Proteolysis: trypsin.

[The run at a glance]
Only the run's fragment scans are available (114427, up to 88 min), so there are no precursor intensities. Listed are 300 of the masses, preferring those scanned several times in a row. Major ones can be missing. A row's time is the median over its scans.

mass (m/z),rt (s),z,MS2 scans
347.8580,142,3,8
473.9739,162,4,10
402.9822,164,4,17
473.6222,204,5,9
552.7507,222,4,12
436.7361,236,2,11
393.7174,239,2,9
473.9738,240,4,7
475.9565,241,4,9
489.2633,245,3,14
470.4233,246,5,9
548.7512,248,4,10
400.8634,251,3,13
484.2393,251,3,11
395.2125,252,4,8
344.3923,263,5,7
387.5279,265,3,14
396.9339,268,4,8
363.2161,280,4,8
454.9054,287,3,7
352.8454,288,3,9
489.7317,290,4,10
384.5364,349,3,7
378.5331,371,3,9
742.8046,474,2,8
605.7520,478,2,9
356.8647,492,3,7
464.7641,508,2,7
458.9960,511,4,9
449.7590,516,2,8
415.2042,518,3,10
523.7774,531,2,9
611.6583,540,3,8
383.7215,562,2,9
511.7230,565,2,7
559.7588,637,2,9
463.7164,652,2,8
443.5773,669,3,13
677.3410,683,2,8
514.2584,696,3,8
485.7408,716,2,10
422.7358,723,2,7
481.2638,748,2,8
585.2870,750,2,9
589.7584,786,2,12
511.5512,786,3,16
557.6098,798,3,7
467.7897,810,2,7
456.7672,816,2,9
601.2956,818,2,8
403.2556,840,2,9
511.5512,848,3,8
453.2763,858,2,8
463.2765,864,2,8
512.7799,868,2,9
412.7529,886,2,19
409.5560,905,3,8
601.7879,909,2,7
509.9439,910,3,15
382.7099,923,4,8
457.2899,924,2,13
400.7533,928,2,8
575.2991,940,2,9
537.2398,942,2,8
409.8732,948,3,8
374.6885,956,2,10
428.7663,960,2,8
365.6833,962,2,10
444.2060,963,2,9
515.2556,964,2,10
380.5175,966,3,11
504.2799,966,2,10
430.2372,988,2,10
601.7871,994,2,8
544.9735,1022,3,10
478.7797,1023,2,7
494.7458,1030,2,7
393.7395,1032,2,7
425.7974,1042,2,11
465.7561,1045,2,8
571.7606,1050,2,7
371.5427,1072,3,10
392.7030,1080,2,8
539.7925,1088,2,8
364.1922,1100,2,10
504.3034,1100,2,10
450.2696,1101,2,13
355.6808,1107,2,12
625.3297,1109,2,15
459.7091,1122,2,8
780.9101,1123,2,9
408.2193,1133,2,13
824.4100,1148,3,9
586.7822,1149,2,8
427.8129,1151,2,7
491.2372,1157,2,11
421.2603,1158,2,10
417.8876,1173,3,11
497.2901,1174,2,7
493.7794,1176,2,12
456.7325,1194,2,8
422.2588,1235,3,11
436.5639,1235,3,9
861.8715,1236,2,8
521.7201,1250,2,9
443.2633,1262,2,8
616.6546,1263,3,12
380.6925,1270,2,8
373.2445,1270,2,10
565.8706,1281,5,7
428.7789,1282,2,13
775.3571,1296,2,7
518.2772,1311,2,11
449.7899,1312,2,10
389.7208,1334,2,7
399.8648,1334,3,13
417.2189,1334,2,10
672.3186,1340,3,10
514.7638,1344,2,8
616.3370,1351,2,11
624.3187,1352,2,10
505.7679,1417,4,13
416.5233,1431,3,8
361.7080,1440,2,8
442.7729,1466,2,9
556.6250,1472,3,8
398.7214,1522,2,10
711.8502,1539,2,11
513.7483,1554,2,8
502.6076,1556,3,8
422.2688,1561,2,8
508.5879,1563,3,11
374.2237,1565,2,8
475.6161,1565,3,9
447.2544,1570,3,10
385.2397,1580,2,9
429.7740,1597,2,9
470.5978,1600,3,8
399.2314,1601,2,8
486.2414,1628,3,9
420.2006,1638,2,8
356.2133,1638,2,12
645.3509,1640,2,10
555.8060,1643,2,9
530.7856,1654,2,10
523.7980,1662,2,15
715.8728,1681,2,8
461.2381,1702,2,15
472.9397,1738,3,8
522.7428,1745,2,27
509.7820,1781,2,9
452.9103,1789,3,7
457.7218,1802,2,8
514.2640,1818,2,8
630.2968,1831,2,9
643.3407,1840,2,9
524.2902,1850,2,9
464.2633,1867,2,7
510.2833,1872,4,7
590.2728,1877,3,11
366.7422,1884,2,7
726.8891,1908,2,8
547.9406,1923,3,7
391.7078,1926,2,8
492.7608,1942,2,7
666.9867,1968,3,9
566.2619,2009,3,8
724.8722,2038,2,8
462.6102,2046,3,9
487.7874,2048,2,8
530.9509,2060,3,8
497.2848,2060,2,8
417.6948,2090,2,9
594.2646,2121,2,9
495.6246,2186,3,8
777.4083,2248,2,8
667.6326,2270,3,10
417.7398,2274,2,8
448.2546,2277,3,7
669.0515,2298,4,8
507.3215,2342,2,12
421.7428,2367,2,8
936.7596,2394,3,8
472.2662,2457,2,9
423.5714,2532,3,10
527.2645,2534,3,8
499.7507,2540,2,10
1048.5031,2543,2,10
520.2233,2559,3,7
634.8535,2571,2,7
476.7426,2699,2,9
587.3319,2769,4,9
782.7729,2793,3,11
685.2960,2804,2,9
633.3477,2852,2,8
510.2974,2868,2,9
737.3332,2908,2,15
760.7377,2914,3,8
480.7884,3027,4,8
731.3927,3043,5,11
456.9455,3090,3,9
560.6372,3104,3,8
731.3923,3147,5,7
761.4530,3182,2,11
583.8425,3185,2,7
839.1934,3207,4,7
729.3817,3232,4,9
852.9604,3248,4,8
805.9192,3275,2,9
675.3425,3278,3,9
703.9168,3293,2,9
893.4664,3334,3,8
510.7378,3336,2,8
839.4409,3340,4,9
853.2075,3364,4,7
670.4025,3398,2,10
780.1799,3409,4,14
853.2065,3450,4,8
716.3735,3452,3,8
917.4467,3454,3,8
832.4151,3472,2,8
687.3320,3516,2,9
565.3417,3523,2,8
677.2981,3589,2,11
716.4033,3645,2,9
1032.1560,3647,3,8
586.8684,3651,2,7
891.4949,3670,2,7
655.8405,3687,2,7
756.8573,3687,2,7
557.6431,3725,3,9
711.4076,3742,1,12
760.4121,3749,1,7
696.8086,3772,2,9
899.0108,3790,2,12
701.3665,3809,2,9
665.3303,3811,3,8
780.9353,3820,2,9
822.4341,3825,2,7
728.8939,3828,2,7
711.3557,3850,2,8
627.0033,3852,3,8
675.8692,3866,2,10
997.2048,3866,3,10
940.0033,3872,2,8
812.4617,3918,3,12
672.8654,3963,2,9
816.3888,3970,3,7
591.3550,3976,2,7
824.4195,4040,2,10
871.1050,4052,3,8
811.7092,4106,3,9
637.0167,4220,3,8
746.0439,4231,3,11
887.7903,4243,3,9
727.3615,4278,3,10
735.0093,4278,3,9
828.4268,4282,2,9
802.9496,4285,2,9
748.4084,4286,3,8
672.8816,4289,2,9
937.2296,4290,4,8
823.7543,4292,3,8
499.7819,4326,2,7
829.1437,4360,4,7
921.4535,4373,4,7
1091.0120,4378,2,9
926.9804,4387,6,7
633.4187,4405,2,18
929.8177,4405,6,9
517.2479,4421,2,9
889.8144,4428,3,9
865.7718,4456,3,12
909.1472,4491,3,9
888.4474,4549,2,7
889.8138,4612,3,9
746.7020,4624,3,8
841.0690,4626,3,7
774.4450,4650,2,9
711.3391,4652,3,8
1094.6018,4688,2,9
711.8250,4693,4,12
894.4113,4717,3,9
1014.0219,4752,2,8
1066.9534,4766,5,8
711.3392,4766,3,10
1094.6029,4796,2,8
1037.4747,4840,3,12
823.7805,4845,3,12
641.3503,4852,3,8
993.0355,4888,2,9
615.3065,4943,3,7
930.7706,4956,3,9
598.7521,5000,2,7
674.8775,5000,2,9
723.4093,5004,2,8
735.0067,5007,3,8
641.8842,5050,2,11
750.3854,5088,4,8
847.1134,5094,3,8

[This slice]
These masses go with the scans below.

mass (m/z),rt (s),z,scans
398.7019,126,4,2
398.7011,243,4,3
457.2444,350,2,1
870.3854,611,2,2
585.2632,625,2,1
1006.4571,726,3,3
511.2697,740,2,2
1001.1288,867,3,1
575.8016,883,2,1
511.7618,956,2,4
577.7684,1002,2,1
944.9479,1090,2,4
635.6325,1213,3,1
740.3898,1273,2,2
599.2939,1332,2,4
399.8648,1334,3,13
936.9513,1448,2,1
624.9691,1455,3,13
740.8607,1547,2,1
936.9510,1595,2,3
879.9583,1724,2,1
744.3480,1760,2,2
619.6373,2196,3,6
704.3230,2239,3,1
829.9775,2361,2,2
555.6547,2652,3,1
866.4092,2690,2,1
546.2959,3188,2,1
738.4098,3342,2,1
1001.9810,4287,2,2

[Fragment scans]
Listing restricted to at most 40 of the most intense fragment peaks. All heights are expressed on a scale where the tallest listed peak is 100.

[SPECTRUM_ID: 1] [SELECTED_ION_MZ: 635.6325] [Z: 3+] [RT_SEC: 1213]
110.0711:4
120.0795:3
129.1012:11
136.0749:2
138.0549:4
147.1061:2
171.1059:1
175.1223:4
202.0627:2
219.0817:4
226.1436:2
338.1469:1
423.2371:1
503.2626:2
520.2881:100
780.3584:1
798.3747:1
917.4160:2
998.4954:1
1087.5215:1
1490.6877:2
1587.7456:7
Assignment: AM[Oxidation]VPSGASTGIHEALEM[Dioxidation]R 40%
Interpreted peaks: 175.12 -> y1; 338.15 -> y2; 780.36 -> y6; 917.42 -> y7; 1087.52 -> y9; 1490.69 -> y14; 1587.75 -> y15; 219.08 -> b2; 110.07 -> Imm-H

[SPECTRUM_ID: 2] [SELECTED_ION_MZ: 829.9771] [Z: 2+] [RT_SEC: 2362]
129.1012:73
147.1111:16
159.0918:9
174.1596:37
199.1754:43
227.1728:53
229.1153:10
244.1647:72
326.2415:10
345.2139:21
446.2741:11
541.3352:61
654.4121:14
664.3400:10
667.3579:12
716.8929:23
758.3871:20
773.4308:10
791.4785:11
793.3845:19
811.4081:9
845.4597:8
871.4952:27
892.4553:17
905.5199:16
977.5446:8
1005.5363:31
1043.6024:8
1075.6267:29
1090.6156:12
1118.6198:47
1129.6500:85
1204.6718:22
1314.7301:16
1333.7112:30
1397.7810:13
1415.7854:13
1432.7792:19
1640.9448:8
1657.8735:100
Assignment: LLVEEGLNHLPVTPK 99%
Interpreted peaks: 147.11 -> y1; 244.16 -> y2; 345.21 -> y3; 541.34 -> y5; 654.41 -> y6; 791.48 -> y7; 905.52 -> y8; 1075.63 -> y10; 1204.67 -> y11; 1333.71 -> y12; 667.36 -> y12²⁺; 1432.78 -> y13; 716.89 -> y13²⁺; 773.43 -> y14²⁺; 227.17 -> b2; 326.24 -> b3; 1005.54 -> b9; 1118.62 -> b10; 1314.73 -> b12; 1415.79 -> b13; 129.10 -> y1-H2O; 1397.78 -> b13-H2O; 977.54 -> a9

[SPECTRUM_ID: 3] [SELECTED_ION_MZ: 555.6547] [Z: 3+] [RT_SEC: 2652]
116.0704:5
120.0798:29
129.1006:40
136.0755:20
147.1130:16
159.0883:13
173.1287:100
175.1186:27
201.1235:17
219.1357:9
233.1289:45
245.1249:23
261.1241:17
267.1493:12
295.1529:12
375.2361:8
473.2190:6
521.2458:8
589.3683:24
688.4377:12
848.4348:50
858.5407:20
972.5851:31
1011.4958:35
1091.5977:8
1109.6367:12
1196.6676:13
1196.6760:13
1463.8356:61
Assignment: SIGPLSHNGLVTLSLR isolated at M+1 99%
Interpreted peaks: 175.12 -> y1; 375.24 -> y3; 589.37 -> y5; 688.44 -> y6; 858.54 -> y8; 972.59 -> y9; 1109.64 -> y10; 1196.68 -> y11; 1463.84 -> y14; 201.12 -> b2; 173.13 -> a2

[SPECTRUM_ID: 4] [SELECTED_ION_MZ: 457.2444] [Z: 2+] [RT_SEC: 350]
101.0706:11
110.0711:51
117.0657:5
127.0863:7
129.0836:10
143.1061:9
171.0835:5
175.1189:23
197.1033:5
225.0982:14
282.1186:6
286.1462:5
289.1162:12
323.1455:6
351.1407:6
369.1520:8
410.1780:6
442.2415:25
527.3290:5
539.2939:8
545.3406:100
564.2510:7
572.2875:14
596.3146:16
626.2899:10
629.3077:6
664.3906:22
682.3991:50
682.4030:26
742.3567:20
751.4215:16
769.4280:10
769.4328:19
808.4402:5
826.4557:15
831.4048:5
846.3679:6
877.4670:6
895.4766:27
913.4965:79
Assignment: SGSHSGLIR 99%
Interpreted peaks: 175.12 -> y1; 545.34 -> y5; 682.40 -> y6; 769.43 -> y7; 826.46 -> y8; 369.15 -> b4; 626.29 -> b7; 527.33 -> y5-H2O; 664.39 -> y6-H2O; 751.42 -> y7-H2O; 808.44 -> y8-H2O; 351.14 -> b4-H2O; 117.07 -> a2; 197.10 -> int(SH-CO); 225.10 -> int(SH); 282.12 -> int(GSH); 110.07 -> Imm-H

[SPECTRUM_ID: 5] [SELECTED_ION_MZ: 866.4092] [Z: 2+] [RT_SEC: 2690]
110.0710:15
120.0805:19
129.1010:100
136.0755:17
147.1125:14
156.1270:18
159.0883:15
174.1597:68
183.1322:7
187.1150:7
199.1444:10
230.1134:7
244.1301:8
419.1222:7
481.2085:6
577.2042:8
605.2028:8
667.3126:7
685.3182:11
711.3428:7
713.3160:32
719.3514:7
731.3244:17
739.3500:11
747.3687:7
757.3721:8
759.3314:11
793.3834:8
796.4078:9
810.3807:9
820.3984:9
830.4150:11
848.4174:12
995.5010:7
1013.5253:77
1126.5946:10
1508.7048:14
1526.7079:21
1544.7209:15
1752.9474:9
Assignment: MGDDWIPSSPQELAGK isolated at M+1 90%
Interpreted peaks: 147.11 -> y1; 1013.53 -> y10; 419.12 -> b4; 605.20 -> b5; 129.10 -> y1-H2O; 577.20 -> a5

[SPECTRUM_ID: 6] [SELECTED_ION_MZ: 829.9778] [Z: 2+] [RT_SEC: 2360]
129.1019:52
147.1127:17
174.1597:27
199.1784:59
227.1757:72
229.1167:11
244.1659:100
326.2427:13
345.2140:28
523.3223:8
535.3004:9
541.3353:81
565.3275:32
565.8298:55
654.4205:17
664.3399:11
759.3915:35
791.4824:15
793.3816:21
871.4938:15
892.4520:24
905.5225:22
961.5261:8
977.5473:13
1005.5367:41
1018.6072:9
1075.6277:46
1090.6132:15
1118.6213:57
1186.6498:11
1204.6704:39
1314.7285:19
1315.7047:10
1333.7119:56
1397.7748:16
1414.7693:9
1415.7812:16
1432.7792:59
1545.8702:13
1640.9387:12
Same precursor as scan 2 and at about the same time. Shared peaks include scan 2's y5, y6, y7, y8, y10, y11, y12 and y13.
Assignment: LLVEEGLNHLPVTPK 99%
Interpreted peaks: 147.11 -> y1; 244.17 -> y2; 345.21 -> y3; 541.34 -> y5; 654.42 -> y6; 791.48 -> y7; 905.52 -> y8; 1018.61 -> y9; 1075.63 -> y10; 1204.67 -> y11; 1333.71 -> y12; 1432.78 -> y13; 1545.87 -> y14; 227.18 -> b2; 326.24 -> b3; 1005.54 -> b9; 1118.62 -> b10; 1415.78 -> b13; 129.10 -> y1-H2O; 523.32 -> y5-H2O; 1186.65 -> y11-H2O; 1315.70 -> y12-H2O; 1414.77 -> y13-H2O; 1397.77 -> b13-H2O; 199.18 -> a2; 977.55 -> a9; 229.12 -> int(VE)

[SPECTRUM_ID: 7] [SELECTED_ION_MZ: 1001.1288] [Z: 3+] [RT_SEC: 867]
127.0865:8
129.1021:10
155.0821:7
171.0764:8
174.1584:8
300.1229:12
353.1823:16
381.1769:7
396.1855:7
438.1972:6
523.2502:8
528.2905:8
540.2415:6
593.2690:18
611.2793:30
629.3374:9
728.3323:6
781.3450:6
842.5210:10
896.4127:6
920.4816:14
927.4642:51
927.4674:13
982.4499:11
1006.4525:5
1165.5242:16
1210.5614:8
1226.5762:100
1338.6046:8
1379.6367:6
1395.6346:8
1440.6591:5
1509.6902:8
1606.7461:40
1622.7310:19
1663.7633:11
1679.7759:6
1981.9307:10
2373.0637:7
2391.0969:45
Assignment: GPP[Oxidation]GASGAP[Oxidation]GPQGFQGPPGEP[Oxidation]GEP[Oxidation]GQTGPAGAR 35%
Interpreted peaks: 528.29 -> y6; 629.34 -> y7; 927.46 -> y10; 1226.58 -> y13; 1509.69 -> y16; 1606.75 -> y17; 1663.76 -> y18; 896.41 -> y19²⁺; 2391.10 -> y25; 155.08 -> b2; 396.19 -> b5; 540.24 -> b7; 611.28 -> b8; 781.35 -> b10; 1006.45 -> b12; 1210.56 -> b14; 1338.60 -> b15; 1395.63 -> b16; 2373.06 -> b26; 593.27 -> b8-H2O; 127.09 -> a2; 171.08 -> int(P[Oxidation]G); 381.18 -> int(PPGE)

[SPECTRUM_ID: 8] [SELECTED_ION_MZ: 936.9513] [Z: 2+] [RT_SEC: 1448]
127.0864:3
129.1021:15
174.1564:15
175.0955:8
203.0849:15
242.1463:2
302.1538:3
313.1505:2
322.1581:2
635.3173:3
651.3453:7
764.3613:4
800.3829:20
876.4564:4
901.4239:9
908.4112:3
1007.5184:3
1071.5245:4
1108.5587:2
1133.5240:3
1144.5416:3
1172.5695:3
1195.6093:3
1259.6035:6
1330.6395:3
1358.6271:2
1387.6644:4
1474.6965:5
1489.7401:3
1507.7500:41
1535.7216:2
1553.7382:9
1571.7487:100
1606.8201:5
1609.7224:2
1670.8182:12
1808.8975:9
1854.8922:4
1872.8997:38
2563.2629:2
Assignment: AMVPSGASTGIHEALEM[Oxidation]R 99%
Interpreted peaks: 322.16 -> y2; 635.32 -> y5; 764.36 -> y6; 901.42 -> y7; 1071.52 -> y9; 1172.57 -> y10; 1259.60 -> y11; 1330.64 -> y12; 1387.66 -> y13; 1474.70 -> y14; 1571.75 -> y15; 1670.82 -> y16; 203.08 -> b2; 302.15 -> b3; 1195.61 -> y11-CH4SO; 1507.75 -> y15-CH4SO; 1553.74 -> y15-H2O; 1606.82 -> y16-CH4SO; 1872.90 -> precursor; 313.15 -> int(PSGA)

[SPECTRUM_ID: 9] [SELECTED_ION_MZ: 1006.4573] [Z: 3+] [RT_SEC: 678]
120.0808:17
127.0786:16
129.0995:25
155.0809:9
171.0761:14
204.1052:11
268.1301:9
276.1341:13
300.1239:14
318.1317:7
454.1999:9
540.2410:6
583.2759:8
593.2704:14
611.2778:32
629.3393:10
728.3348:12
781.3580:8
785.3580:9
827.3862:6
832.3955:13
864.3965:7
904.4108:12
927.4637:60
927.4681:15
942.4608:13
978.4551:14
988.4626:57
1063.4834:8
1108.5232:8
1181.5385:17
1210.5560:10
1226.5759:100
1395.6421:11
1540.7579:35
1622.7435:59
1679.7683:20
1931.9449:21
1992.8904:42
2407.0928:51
Assignment: GPP[Oxidation]GASGAP[Oxidation]GPQGFQGPP[Oxidation]GEP[Oxidation]GEP[Oxidation]GQTGPAGAR 35%
Interpreted peaks: 629.34 -> y7; 927.46 -> y10; 1226.58 -> y13; 1622.74 -> y17; 1679.77 -> y18; 904.41 -> y19²⁺; 2407.09 -> y25; 155.08 -> b2; 268.13 -> b3; 540.24 -> b7; 611.28 -> b8; 781.36 -> b10; 1063.48 -> b13; 1210.56 -> b14; 1395.64 -> b16; 593.27 -> b8-H2O; 988.46 -> b12-H2O; 171.08 -> int(P[Oxidation]G); 276.13 -> int(FQ); 120.08 -> Imm-F

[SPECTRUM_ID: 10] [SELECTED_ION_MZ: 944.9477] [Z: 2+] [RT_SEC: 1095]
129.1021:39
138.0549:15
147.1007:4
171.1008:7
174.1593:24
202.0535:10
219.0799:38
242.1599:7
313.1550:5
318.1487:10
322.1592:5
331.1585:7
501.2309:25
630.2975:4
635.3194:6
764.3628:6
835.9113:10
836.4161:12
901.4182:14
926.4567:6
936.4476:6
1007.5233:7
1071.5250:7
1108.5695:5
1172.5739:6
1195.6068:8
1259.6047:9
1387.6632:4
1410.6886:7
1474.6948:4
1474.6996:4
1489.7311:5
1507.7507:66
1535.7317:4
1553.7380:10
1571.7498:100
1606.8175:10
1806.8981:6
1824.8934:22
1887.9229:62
Against scan 8, the neutral mass is about 15.99 Da heavier. Shared peaks include that scan's y6, y7, y9, y10, y11, y13, y14 and y15. Shifted by that mass: that scan's b2 to 219.08, b3 to 318.15.
Assignment: AM[Oxidation]VPSGASTGIHEALEM[Oxidation]R 99%
Interpreted peaks: 635.32 -> y5; 764.36 -> y6; 901.42 -> y7; 1071.53 -> y9; 1172.57 -> y10; 1259.60 -> y11; 1387.66 -> y13; 1474.69 -> y14; 1571.75 -> y15; 835.91 -> y16²⁺; 219.08 -> b2; 318.15 -> b3; 630.30 -> b7; 1007.52 -> y9-CH4SO; 1108.57 -> y10-CH4SO; 1195.61 -> y11-CH4SO; 1507.75 -> y15-CH4SO; 1553.74 -> y15-H2O; 1606.82 -> y16-CH4SO; 501.23 -> int(PSGAST); 836.42 -> y16²⁺ iso1

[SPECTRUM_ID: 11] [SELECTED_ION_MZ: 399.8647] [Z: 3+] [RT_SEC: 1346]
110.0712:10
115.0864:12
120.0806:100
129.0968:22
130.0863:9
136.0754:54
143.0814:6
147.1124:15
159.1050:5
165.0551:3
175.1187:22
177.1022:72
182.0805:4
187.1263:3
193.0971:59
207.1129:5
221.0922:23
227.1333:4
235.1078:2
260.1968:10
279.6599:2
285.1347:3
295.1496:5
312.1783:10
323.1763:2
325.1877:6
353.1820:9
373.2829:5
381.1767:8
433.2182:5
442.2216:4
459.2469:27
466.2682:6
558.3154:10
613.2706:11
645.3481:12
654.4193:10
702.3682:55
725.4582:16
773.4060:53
Assignment: GFGYAGSVFHR 99%
Interpreted peaks: 175.12 -> y1; 312.18 -> y2; 459.25 -> y3; 558.32 -> y4; 279.66 -> y4²⁺; 645.35 -> y5; 323.18 -> y5²⁺; 702.37 -> y6; 773.41 -> y7; 295.15 -> y2-NH3; 442.22 -> y3-NH3; 177.10 -> a2; 193.10 -> int(GY-CO); 207.11 -> int(YA-CO); 221.09 -> int(GY); 235.11 -> int(YA); 285.13 -> int(FH); 110.07 -> Imm-H; 120.08 -> Imm-F; 136.08 -> Imm-Y

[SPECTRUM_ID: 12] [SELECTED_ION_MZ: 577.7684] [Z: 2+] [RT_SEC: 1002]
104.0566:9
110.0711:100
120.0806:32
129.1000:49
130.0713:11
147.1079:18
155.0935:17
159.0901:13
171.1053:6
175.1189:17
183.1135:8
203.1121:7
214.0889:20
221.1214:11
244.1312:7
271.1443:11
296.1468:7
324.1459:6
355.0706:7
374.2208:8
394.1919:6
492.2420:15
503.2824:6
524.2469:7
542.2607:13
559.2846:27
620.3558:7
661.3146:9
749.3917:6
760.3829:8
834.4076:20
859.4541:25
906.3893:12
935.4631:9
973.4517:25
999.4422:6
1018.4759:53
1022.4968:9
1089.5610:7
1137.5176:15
Assignment: MSDAEVAQFR isolated at M+1 85%
Interpreted peaks: 175.12 -> y1; 620.36 -> y5; 749.39 -> y6; 935.46 -> y8; 1022.50 -> y9; 120.08 -> Imm-F

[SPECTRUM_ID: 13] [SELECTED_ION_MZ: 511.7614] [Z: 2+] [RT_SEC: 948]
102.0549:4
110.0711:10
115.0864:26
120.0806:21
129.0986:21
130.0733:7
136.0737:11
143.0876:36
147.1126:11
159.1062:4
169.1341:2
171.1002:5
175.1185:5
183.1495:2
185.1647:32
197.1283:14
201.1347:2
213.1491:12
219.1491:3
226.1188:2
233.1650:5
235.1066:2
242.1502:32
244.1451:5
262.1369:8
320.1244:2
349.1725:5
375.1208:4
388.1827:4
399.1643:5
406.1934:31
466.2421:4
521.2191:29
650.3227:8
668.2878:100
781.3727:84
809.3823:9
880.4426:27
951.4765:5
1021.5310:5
Assignment: AAVIFN[Deamidated]GSDK 99%
Interpreted peaks: 147.11 -> y1; 262.14 -> y2; 349.17 -> y3; 406.19 -> y4; 521.22 -> y5; 668.29 -> y6; 781.37 -> y7; 880.44 -> y8; 951.48 -> y9; 242.15 -> b3; 388.18 -> y4-H2O; 115.09 -> a2; 320.12 -> int(FN[Deamidated]G); 120.08 -> Imm-F

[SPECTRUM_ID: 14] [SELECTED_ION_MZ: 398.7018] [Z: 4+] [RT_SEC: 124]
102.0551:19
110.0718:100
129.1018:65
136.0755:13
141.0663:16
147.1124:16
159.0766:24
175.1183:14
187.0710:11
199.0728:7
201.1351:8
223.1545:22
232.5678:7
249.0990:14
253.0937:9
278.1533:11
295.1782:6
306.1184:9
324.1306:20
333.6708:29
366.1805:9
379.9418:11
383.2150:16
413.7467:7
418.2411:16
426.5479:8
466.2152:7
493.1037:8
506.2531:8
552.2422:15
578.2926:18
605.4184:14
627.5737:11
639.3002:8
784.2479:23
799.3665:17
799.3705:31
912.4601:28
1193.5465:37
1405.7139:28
Assignment: GEHIDKLDEHDRK 99%
Interpreted peaks: 147.11 -> y1; 418.24 -> y3; 278.15 -> y4²⁺; 799.37 -> y6; 912.46 -> y7; 578.29 -> y9²⁺; 1405.71 -> y11; 187.07 -> b2; 324.13 -> b3; 552.24 -> b5; 129.10 -> y1-H2O; 333.67 -> y5-H2O²⁺; 306.12 -> b3-H2O; 159.08 -> a2; 253.09 -> int(HD); 366.18 -> int(HID); 102.06 -> Imm-E; 110.07 -> Imm-H

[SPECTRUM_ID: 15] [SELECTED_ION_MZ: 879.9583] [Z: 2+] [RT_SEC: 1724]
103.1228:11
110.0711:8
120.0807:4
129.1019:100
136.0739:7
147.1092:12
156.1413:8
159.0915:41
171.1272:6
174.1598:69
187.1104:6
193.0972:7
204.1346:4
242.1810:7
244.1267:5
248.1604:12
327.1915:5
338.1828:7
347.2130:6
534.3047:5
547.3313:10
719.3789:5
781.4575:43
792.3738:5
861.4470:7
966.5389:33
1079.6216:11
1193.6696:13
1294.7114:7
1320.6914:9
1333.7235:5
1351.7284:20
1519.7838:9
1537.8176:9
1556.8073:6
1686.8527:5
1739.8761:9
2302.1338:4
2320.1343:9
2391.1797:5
Assignment: GYWGTNLGQPHSLVTK isolated at M+1 99%
Interpreted peaks: 248.16 -> y2; 781.46 -> y7; 966.54 -> y9; 1079.62 -> y10; 1193.67 -> y11; 1294.71 -> y12; 1351.73 -> y13; 1537.82 -> y14; 792.37 -> b7; 129.10 -> y1-H2O; 1333.72 -> y13-H2O; 193.10 -> a2; 338.18 -> int(HSL); 534.30 -> int(PHSLV); 110.07 -> Imm-H; 136.07 -> Imm-Y; 159.09 -> Imm-W

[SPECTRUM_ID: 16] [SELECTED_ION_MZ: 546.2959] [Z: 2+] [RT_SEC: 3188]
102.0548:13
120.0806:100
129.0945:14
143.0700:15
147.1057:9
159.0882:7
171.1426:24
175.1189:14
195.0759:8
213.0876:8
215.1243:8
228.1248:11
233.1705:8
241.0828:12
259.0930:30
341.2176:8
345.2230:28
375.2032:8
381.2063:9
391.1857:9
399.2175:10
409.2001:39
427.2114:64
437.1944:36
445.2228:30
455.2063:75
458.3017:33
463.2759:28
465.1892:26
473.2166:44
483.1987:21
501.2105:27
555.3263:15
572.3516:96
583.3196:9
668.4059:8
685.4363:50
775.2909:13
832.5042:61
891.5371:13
Assignment: EEFLNLLGR isolated at M+1 90%
Interpreted peaks: 175.12 -> y1; 345.22 -> y3; 572.35 -> y5; 685.44 -> y6; 832.50 -> y7; 259.09 -> b2; 555.33 -> y5-NH3; 668.41 -> y6-NH3; 241.08 -> b2-H2O; 102.05 -> a1; 341.22 -> int(LNL); 375.20 -> int(FLN); 120.08 -> Imm-F

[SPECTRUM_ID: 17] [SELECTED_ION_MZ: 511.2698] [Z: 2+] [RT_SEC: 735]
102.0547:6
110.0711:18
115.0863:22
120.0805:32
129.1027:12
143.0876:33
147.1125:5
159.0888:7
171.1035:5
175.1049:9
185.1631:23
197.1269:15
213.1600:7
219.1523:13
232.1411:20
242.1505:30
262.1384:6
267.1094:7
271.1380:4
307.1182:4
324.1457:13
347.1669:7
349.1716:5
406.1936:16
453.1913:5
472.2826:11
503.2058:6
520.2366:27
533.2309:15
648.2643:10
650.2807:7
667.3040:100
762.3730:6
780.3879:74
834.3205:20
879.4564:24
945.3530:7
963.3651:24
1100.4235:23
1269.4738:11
Against scan 13, the neutral mass is about 0.98 Da lighter. The peaks in common include that scan's b3, y1, y2, y3 and y4. Shifted by that mass: scan 13's y5 to 520.24, y6 to 667.30, y7 to 780.39, y8 to 879.46.
Assignment: AAVIFNGSDK 99%
Interpreted peaks: 147.11 -> y1; 262.14 -> y2; 349.17 -> y3; 406.19 -> y4; 520.24 -> y5; 667.30 -> y6; 780.39 -> y7; 879.46 -> y8; 242.15 -> b3; 129.10 -> y1-H2O; 503.21 -> y5-NH3; 650.28 -> y6-NH3; 762.37 -> y7-H2O; 115.09 -> a2; 185.16 -> int(VI-CO); 213.16 -> int(VI); 120.08 -> Imm-F

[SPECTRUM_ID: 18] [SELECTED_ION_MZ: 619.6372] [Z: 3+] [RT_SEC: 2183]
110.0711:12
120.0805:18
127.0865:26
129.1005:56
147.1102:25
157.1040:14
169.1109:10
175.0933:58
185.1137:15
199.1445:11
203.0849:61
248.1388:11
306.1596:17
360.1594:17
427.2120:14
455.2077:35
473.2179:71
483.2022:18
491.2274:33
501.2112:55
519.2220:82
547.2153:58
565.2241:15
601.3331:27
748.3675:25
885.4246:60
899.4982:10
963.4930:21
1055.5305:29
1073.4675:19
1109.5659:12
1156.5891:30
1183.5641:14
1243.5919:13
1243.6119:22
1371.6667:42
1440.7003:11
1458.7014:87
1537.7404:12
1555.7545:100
Relative to scan 8, this peptide measures about 16.00 Da lighter. Shared peaks include that scan's b2. Shifted by that mass: that scan's y2 to 306.16, y6 to 748.37, y7 to 885.42, y9 to 1055.53, y10 to 1156.59.
Assignment: AMVPSGASTGIHEALEMR 99%
Interpreted peaks: 306.16 -> y2; 748.37 -> y6; 885.42 -> y7; 1055.53 -> y9; 1156.59 -> y10; 1243.61 -> y11; 1371.67 -> y13; 1458.70 -> y14; 1555.75 -> y15; 203.08 -> b2; 1440.70 -> y14-H2O; 1537.74 -> y15-H2O; 110.07 -> Imm-H

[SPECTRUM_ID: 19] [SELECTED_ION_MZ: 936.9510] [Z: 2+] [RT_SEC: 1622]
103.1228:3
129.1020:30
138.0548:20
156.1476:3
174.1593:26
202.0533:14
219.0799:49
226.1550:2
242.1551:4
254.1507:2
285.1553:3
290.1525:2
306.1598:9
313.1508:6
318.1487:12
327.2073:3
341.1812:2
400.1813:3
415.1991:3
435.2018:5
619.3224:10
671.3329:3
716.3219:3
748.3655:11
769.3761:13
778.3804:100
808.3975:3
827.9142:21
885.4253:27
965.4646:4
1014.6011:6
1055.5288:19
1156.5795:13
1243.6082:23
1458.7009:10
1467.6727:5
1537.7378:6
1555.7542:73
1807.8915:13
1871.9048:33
Compared with scan 10, this peptide measures about 15.99 Da lighter. Shared peaks include scan 10's b2 and b3. Shifted by that mass: scan 10's y5 to 619.32, y6 to 748.37, y7 to 885.43, y9 to 1055.53, y10 to 1156.58.
Assignment: AM[Oxidation]VPSGASTGIHEALEMR 99%
Interpreted peaks: 306.16 -> y2; 435.20 -> y3; 619.32 -> y5; 748.37 -> y6; 885.43 -> y7; 1055.53 -> y9; 1156.58 -> y10; 1243.61 -> y11; 1458.70 -> y14; 1555.75 -> y15; 778.38 -> y15²⁺; 827.91 -> y16²⁺; 219.08 -> b2; 318.15 -> b3; 415.20 -> b4; 1537.74 -> y15-H2O; 769.38 -> y15-H2O²⁺; 254.15 -> b3-CH4SO; 290.15 -> a3; 313.15 -> int(PSGA); 341.18 -> int(VPSG); 400.18 -> int(PSGAS)

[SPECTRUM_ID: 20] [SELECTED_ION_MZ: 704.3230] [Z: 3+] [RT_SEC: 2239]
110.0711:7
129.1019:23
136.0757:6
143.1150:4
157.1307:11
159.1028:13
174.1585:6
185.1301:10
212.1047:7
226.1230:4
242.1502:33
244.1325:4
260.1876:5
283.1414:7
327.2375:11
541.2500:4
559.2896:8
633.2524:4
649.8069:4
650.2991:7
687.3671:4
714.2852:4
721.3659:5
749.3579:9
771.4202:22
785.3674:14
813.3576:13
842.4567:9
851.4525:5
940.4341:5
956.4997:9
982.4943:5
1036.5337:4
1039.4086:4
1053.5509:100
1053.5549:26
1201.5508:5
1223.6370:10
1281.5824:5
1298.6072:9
Assignment: HGM[Oxidation]KDEVPGWQEYYDKL 90%
Interpreted peaks: 1201.55 -> y9; 1298.61 -> y10; 649.81 -> y10²⁺; 714.29 -> b6; 813.36 -> b7; 1281.58 -> b11; 940.43 -> y7-H2O; 749.36 -> b7-CH4SO; 785.37 -> a7; 110.07 -> Imm-H; 136.08 -> Imm-Y

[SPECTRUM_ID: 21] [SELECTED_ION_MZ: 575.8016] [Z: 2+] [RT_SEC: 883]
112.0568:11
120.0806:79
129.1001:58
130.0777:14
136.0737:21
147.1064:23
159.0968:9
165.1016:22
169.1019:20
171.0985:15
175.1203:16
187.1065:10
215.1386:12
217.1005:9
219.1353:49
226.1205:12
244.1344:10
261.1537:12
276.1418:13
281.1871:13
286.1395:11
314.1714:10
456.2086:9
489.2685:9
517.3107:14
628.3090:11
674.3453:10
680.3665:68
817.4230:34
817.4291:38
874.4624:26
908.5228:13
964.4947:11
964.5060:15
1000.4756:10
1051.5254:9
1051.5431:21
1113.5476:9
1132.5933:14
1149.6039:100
Assignment: VSFHYQITR 99%
Interpreted peaks: 175.12 -> y1; 517.31 -> y4; 680.37 -> y5; 817.43 -> y6; 964.49 -> y7; 1051.53 -> y8; 187.11 -> b2; 120.08 -> Imm-F; 136.07 -> Imm-Y

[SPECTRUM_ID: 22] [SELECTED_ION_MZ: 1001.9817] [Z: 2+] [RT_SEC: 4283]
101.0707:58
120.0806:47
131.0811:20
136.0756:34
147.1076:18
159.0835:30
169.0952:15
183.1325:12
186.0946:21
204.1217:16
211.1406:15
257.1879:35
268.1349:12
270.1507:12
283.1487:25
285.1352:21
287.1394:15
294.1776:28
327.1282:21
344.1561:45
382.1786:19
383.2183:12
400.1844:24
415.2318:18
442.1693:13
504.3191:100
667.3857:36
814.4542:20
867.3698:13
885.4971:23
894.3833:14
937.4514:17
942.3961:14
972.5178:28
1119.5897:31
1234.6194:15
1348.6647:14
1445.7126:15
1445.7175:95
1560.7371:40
Assignment: SAQGVDPNDFSAFYPLFK 99%
Interpreted peaks: 294.18 -> y2; 504.32 -> y4; 667.39 -> y5; 814.45 -> y6; 885.50 -> y7; 972.52 -> y8; 1119.59 -> y9; 1234.62 -> y10; 1348.66 -> y11; 1445.71 -> y12; 1560.74 -> y13; 287.14 -> b3; 344.16 -> b4; 327.13 -> b4-NH3; 131.08 -> a2; 382.18 -> int(AFY); 400.18 -> int(QGVD); 101.07 -> Imm-Q; 120.08 -> Imm-F; 136.08 -> Imm-Y

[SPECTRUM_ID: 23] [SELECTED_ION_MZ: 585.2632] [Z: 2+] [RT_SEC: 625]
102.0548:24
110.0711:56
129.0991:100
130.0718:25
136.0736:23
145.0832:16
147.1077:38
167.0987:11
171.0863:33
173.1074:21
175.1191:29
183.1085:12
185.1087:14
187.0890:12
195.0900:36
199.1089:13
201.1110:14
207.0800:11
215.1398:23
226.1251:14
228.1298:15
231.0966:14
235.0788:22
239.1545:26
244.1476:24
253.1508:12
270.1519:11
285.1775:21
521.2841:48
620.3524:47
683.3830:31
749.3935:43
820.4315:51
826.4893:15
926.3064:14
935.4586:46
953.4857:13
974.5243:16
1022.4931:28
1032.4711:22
Assignment: M[Oxidation]SDAEVAQFR 90%
Interpreted peaks: 175.12 -> y1; 521.28 -> y4; 620.35 -> y5; 749.39 -> y6; 820.43 -> y7; 935.46 -> y8; 1022.49 -> y9; 207.08 -> a2; 102.05 -> Imm-E

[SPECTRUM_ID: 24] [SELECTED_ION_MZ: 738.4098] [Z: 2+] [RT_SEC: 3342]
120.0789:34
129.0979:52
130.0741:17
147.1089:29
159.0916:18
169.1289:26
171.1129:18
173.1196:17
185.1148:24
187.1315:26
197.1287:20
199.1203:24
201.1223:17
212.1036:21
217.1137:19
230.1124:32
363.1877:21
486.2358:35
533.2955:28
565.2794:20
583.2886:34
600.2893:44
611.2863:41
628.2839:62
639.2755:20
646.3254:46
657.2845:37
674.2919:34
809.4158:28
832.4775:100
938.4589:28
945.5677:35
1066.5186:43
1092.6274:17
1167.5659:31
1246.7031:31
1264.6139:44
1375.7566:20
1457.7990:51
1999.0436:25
Assignment: QTGPFISVLGLSEK 90%
Interpreted peaks: 363.19 -> y3; 533.30 -> y5; 832.48 -> y8; 945.57 -> y9; 1092.63 -> y10; 1246.70 -> y12; 230.11 -> b2; 212.10 -> b2-H2O; 120.08 -> Imm-F

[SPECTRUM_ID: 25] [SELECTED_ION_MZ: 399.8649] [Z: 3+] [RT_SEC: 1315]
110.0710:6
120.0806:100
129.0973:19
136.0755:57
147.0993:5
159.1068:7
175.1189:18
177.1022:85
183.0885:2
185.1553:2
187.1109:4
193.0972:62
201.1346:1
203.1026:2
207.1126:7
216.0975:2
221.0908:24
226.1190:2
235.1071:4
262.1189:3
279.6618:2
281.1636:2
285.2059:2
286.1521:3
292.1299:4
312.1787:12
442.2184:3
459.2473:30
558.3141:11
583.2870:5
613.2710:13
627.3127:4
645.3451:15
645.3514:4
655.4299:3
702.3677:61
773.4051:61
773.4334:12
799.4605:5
Same precursor as scan 11. The peaks in common include scan 11's y1, y2, y3, y4, y4²⁺, y5, y6 and y7.
Assignment: GFGYAGSVFHR 99%
Interpreted peaks: 175.12 -> y1; 312.18 -> y2; 459.25 -> y3; 558.31 -> y4; 279.66 -> y4²⁺; 645.35 -> y5; 702.37 -> y6; 773.41 -> y7; 262.12 -> b3; 442.22 -> y3-NH3; 177.10 -> a2; 193.10 -> int(GY-CO); 207.11 -> int(YA-CO); 216.10 -> int(AGS); 221.09 -> int(GY); 235.11 -> int(YA); 292.13 -> int(GYA); 110.07 -> Imm-H; 120.08 -> Imm-F; 136.08 -> Imm-Y

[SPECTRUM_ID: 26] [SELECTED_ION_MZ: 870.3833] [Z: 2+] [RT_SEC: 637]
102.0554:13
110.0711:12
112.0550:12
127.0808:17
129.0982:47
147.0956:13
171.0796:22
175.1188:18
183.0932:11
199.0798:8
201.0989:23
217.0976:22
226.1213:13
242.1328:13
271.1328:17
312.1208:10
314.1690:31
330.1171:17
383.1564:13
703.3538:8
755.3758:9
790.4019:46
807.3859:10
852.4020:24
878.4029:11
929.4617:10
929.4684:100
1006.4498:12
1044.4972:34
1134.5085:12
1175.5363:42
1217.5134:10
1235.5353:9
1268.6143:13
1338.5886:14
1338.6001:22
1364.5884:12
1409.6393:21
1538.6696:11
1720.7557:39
Assignment: EAEAYMDPEKAEEAR isolated at M+1 99%
Interpreted peaks: 175.12 -> y1; 929.47 -> y8; 1044.50 -> y9; 1175.54 -> y10; 1338.60 -> y11; 1409.64 -> y12; 1538.67 -> y13; 1235.54 -> b11; 312.12 -> b3-H2O; 383.16 -> b4-H2O; 1217.51 -> b11-H2O; 102.06 -> a1

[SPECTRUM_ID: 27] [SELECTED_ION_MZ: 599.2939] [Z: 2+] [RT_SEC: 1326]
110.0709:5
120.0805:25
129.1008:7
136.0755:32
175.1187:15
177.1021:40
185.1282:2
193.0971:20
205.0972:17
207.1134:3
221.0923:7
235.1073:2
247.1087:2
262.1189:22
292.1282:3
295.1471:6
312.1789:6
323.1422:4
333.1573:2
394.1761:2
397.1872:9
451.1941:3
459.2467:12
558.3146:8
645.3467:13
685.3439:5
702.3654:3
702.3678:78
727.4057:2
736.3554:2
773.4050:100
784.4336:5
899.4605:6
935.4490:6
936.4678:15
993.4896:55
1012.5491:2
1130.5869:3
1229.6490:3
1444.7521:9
The same neutral mass as scan 25, at another charge and at about the same time. Shared peaks include scan 25's b3, y1, y2, y3, y4, y5, y6 and y7.
Assignment: GFGYAGSVFHR 99%
Interpreted peaks: 175.12 -> y1; 312.18 -> y2; 459.25 -> y3; 558.31 -> y4; 645.35 -> y5; 702.37 -> y6; 773.41 -> y7; 936.47 -> y8; 993.49 -> y9; 205.10 -> b2; 262.12 -> b3; 685.34 -> y6-NH3; 177.10 -> a2; 193.10 -> int(GY-CO); 207.11 -> int(YA-CO); 221.09 -> int(GY); 235.11 -> int(YA); 292.13 -> int(GYA); 110.07 -> Imm-H; 120.08 -> Imm-F; 136.08 -> Imm-Y
Likely co-fragmented peptide: ALIDGPTTGVPR (2+, m/z 598.84): 185.13 -> b2; 727.41 -> y7; 784.43 -> y8; 899.46 -> y9; 1012.55 -> y10

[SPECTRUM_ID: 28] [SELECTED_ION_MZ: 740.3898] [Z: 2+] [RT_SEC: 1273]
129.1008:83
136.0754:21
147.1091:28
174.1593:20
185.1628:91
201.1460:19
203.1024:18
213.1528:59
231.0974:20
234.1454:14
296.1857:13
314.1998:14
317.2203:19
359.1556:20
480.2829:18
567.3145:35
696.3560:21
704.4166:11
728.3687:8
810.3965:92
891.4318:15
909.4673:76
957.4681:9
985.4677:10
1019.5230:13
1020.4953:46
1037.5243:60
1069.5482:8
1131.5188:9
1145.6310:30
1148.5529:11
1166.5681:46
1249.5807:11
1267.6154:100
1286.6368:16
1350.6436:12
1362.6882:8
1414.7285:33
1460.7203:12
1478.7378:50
Assignment: VLTEQVNESYGLK 99%
Interpreted peaks: 317.22 -> y3; 480.28 -> y4; 567.31 -> y5; 696.36 -> y6; 810.40 -> y7; 909.47 -> y8; 1037.52 -> y9; 1166.57 -> y10; 1267.62 -> y11; 129.10 -> y1-H2O; 1019.52 -> y9-H2O; 1020.50 -> y9-NH3; 1148.55 -> y10-H2O; 1362.69 -> y12-H2O; 185.16 -> a2; 203.10 -> int(TE-CO); 231.10 -> int(TE); 359.16 -> int(TEQ); 136.08 -> Imm-Y

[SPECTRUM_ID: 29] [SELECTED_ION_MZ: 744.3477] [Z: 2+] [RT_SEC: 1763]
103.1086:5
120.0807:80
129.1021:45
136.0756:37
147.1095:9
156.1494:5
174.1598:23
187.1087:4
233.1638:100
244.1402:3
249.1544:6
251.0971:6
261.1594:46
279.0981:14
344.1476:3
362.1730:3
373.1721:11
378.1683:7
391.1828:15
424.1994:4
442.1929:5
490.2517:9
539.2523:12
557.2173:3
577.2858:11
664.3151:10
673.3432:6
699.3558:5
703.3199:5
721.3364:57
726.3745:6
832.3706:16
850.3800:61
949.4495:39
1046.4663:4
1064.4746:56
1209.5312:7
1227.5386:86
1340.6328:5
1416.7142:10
Assignment: FLYDVEGSSVEDK 99%
Interpreted peaks: 391.18 -> y3; 490.25 -> y4; 577.29 -> y5; 664.32 -> y6; 721.34 -> y7; 850.38 -> y8; 949.45 -> y9; 1064.47 -> y10; 1227.54 -> y11; 1340.63 -> y12; 261.16 -> b2; 539.25 -> b4; 129.10 -> y1-H2O; 373.17 -> y3-H2O; 703.32 -> y7-H2O; 832.37 -> y8-H2O; 1046.47 -> y10-H2O; 1209.53 -> y11-H2O; 233.16 -> a2; 187.11 -> int(SV); 279.10 -> int(YD); 344.15 -> int(DVE); 378.17 -> int(YDV); 120.08 -> Imm-F; 136.08 -> Imm-Y

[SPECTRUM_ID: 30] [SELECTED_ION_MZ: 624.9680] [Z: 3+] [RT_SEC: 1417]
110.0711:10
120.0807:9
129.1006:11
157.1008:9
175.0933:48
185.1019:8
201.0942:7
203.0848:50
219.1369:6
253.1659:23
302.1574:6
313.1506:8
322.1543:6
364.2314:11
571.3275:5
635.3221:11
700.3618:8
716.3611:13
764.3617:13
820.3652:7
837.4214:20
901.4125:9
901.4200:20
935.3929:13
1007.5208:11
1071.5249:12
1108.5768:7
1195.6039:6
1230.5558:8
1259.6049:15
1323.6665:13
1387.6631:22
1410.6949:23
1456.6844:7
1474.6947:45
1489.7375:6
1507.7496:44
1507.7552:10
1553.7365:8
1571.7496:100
The same neutral mass as scan 8, at another charge. The peaks in common include that scan's y5, y6, y7, y9, y11, y13, y14 and y15.
Assignment: AMVPSGASTGIHEALEM[Oxidation]R 99%
Interpreted peaks: 322.15 -> y2; 635.32 -> y5; 764.36 -> y6; 901.42 -> y7; 1071.52 -> y9; 1259.60 -> y11; 1387.66 -> y13; 1474.69 -> y14; 1571.75 -> y15; 203.08 -> b2; 700.36 -> y6-CH4SO; 837.42 -> y7-CH4SO; 1007.52 -> y9-CH4SO; 1108.58 -> y10-CH4SO; 1195.60 -> y11-CH4SO; 1323.67 -> y13-CH4SO; 1410.69 -> y14-CH4SO; 1456.68 -> y14-H2O; 1507.75 -> y15-CH4SO; 1553.74 -> y15-H2O; 313.15 -> int(PSGA); 110.07 -> Imm-H

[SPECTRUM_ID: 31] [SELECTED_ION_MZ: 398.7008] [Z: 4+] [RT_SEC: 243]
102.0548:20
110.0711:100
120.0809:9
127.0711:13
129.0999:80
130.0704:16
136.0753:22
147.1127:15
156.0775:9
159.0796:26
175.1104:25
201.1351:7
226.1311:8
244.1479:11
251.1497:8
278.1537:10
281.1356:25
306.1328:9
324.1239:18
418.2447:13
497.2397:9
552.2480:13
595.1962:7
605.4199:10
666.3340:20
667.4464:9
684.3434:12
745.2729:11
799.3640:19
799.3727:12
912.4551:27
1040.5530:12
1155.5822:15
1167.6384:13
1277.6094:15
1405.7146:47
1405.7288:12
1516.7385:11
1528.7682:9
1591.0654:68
Same precursor as scan 14, but 2 min later. Shared peaks include that scan's b5, y1, y3, y4²⁺, y6, y7 and y11.
Assignment: GEHIDKLDEHDRK 99%
Interpreted peaks: 147.11 -> y1; 418.24 -> y3; 278.15 -> y4²⁺; 684.34 -> y5; 799.37 -> y6; 912.46 -> y7; 1040.55 -> y8; 1155.58 -> y9; 1405.71 -> y11; 552.25 -> b5; 666.33 -> y5-H2O; 1516.74 -> y12-H2O; 251.15 -> int(HI); 102.05 -> Imm-E; 110.07 -> Imm-H

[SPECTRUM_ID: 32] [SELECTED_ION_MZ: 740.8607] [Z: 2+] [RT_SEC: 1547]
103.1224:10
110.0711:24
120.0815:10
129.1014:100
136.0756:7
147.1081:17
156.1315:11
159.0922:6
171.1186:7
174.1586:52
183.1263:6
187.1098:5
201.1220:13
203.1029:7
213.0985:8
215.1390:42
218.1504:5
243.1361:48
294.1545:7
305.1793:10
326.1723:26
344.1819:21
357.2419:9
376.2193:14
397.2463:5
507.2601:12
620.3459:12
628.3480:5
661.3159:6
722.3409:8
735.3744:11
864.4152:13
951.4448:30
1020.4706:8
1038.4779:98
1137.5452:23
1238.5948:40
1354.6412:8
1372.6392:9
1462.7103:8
Assignment: IETVSSEDLMASAK 99%
Interpreted peaks: 218.15 -> y2; 305.18 -> y3; 376.22 -> y4; 507.26 -> y5; 620.35 -> y6; 735.37 -> y7; 864.42 -> y8; 951.44 -> y9; 1038.48 -> y10; 1137.55 -> y11; 1238.59 -> y12; 243.14 -> b2; 344.18 -> b3; 129.10 -> y1-H2O; 201.12 -> y2-NH3; 1020.47 -> y10-H2O; 326.17 -> b3-H2O; 215.14 -> a2; 187.11 -> int(VS)

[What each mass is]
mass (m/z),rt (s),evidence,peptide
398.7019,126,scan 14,GEHIDKLDEHDRK
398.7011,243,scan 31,GEHIDKLDEHDRK
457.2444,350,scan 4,SGSHSGLIR
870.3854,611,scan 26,EAEAYMDPEKAEEAR isolated at M+1
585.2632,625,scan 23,M[Oxidation]SDAEVAQFR
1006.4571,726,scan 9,GPP[Oxidation]GASGAP[Oxidation]GPQGFQGPP[Oxidation]GEP[Oxidation]GEP[Oxidation]GQTGPAGAR (only a guess)
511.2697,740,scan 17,AAVIFNGSDK
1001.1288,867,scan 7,GPP[Oxidation]GASGAP[Oxidation]GPQGFQGPPGEP[Oxidation]GEP[Oxidation]GQTGPAGAR (only a guess)
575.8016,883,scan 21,VSFHYQITR
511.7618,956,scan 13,AAVIFN[Deamidated]GSDK
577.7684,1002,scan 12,MSDAEVAQFR isolated at M+1
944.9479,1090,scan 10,AM[Oxidation]VPSGASTGIHEALEM[Oxidation]R
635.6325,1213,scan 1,AM[Oxidation]VPSGASTGIHEALEM[Dioxidation]R (only a guess)
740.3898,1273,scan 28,VLTEQVNESYGLK
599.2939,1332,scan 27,GFGYAGSVFHR
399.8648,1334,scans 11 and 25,GFGYAGSVFHR
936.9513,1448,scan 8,AMVPSGASTGIHEALEM[Oxidation]R
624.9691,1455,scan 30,AMVPSGASTGIHEALEM[Oxidation]R
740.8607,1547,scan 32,IETVSSEDLMASAK
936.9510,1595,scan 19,AM[Oxidation]VPSGASTGIHEALEMR
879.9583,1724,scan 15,GYWGTNLGQPHSLVTK isolated at M+1
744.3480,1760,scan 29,FLYDVEGSSVEDK
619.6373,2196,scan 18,AMVPSGASTGIHEALEMR
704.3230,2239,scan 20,HGM[Oxidation]KDEVPGWQEYYDKL
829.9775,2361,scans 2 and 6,LLVEEGLNHLPVTPK
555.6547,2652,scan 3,SIGPLSHNGLVTLSLR isolated at M+1
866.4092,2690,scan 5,MGDDWIPSSPQELAGK isolated at M+1
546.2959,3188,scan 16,EEFLNLLGR isolated at M+1
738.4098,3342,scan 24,QTGPFISVLGLSEK
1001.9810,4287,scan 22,SAQGVDPNDFSAFYPLFK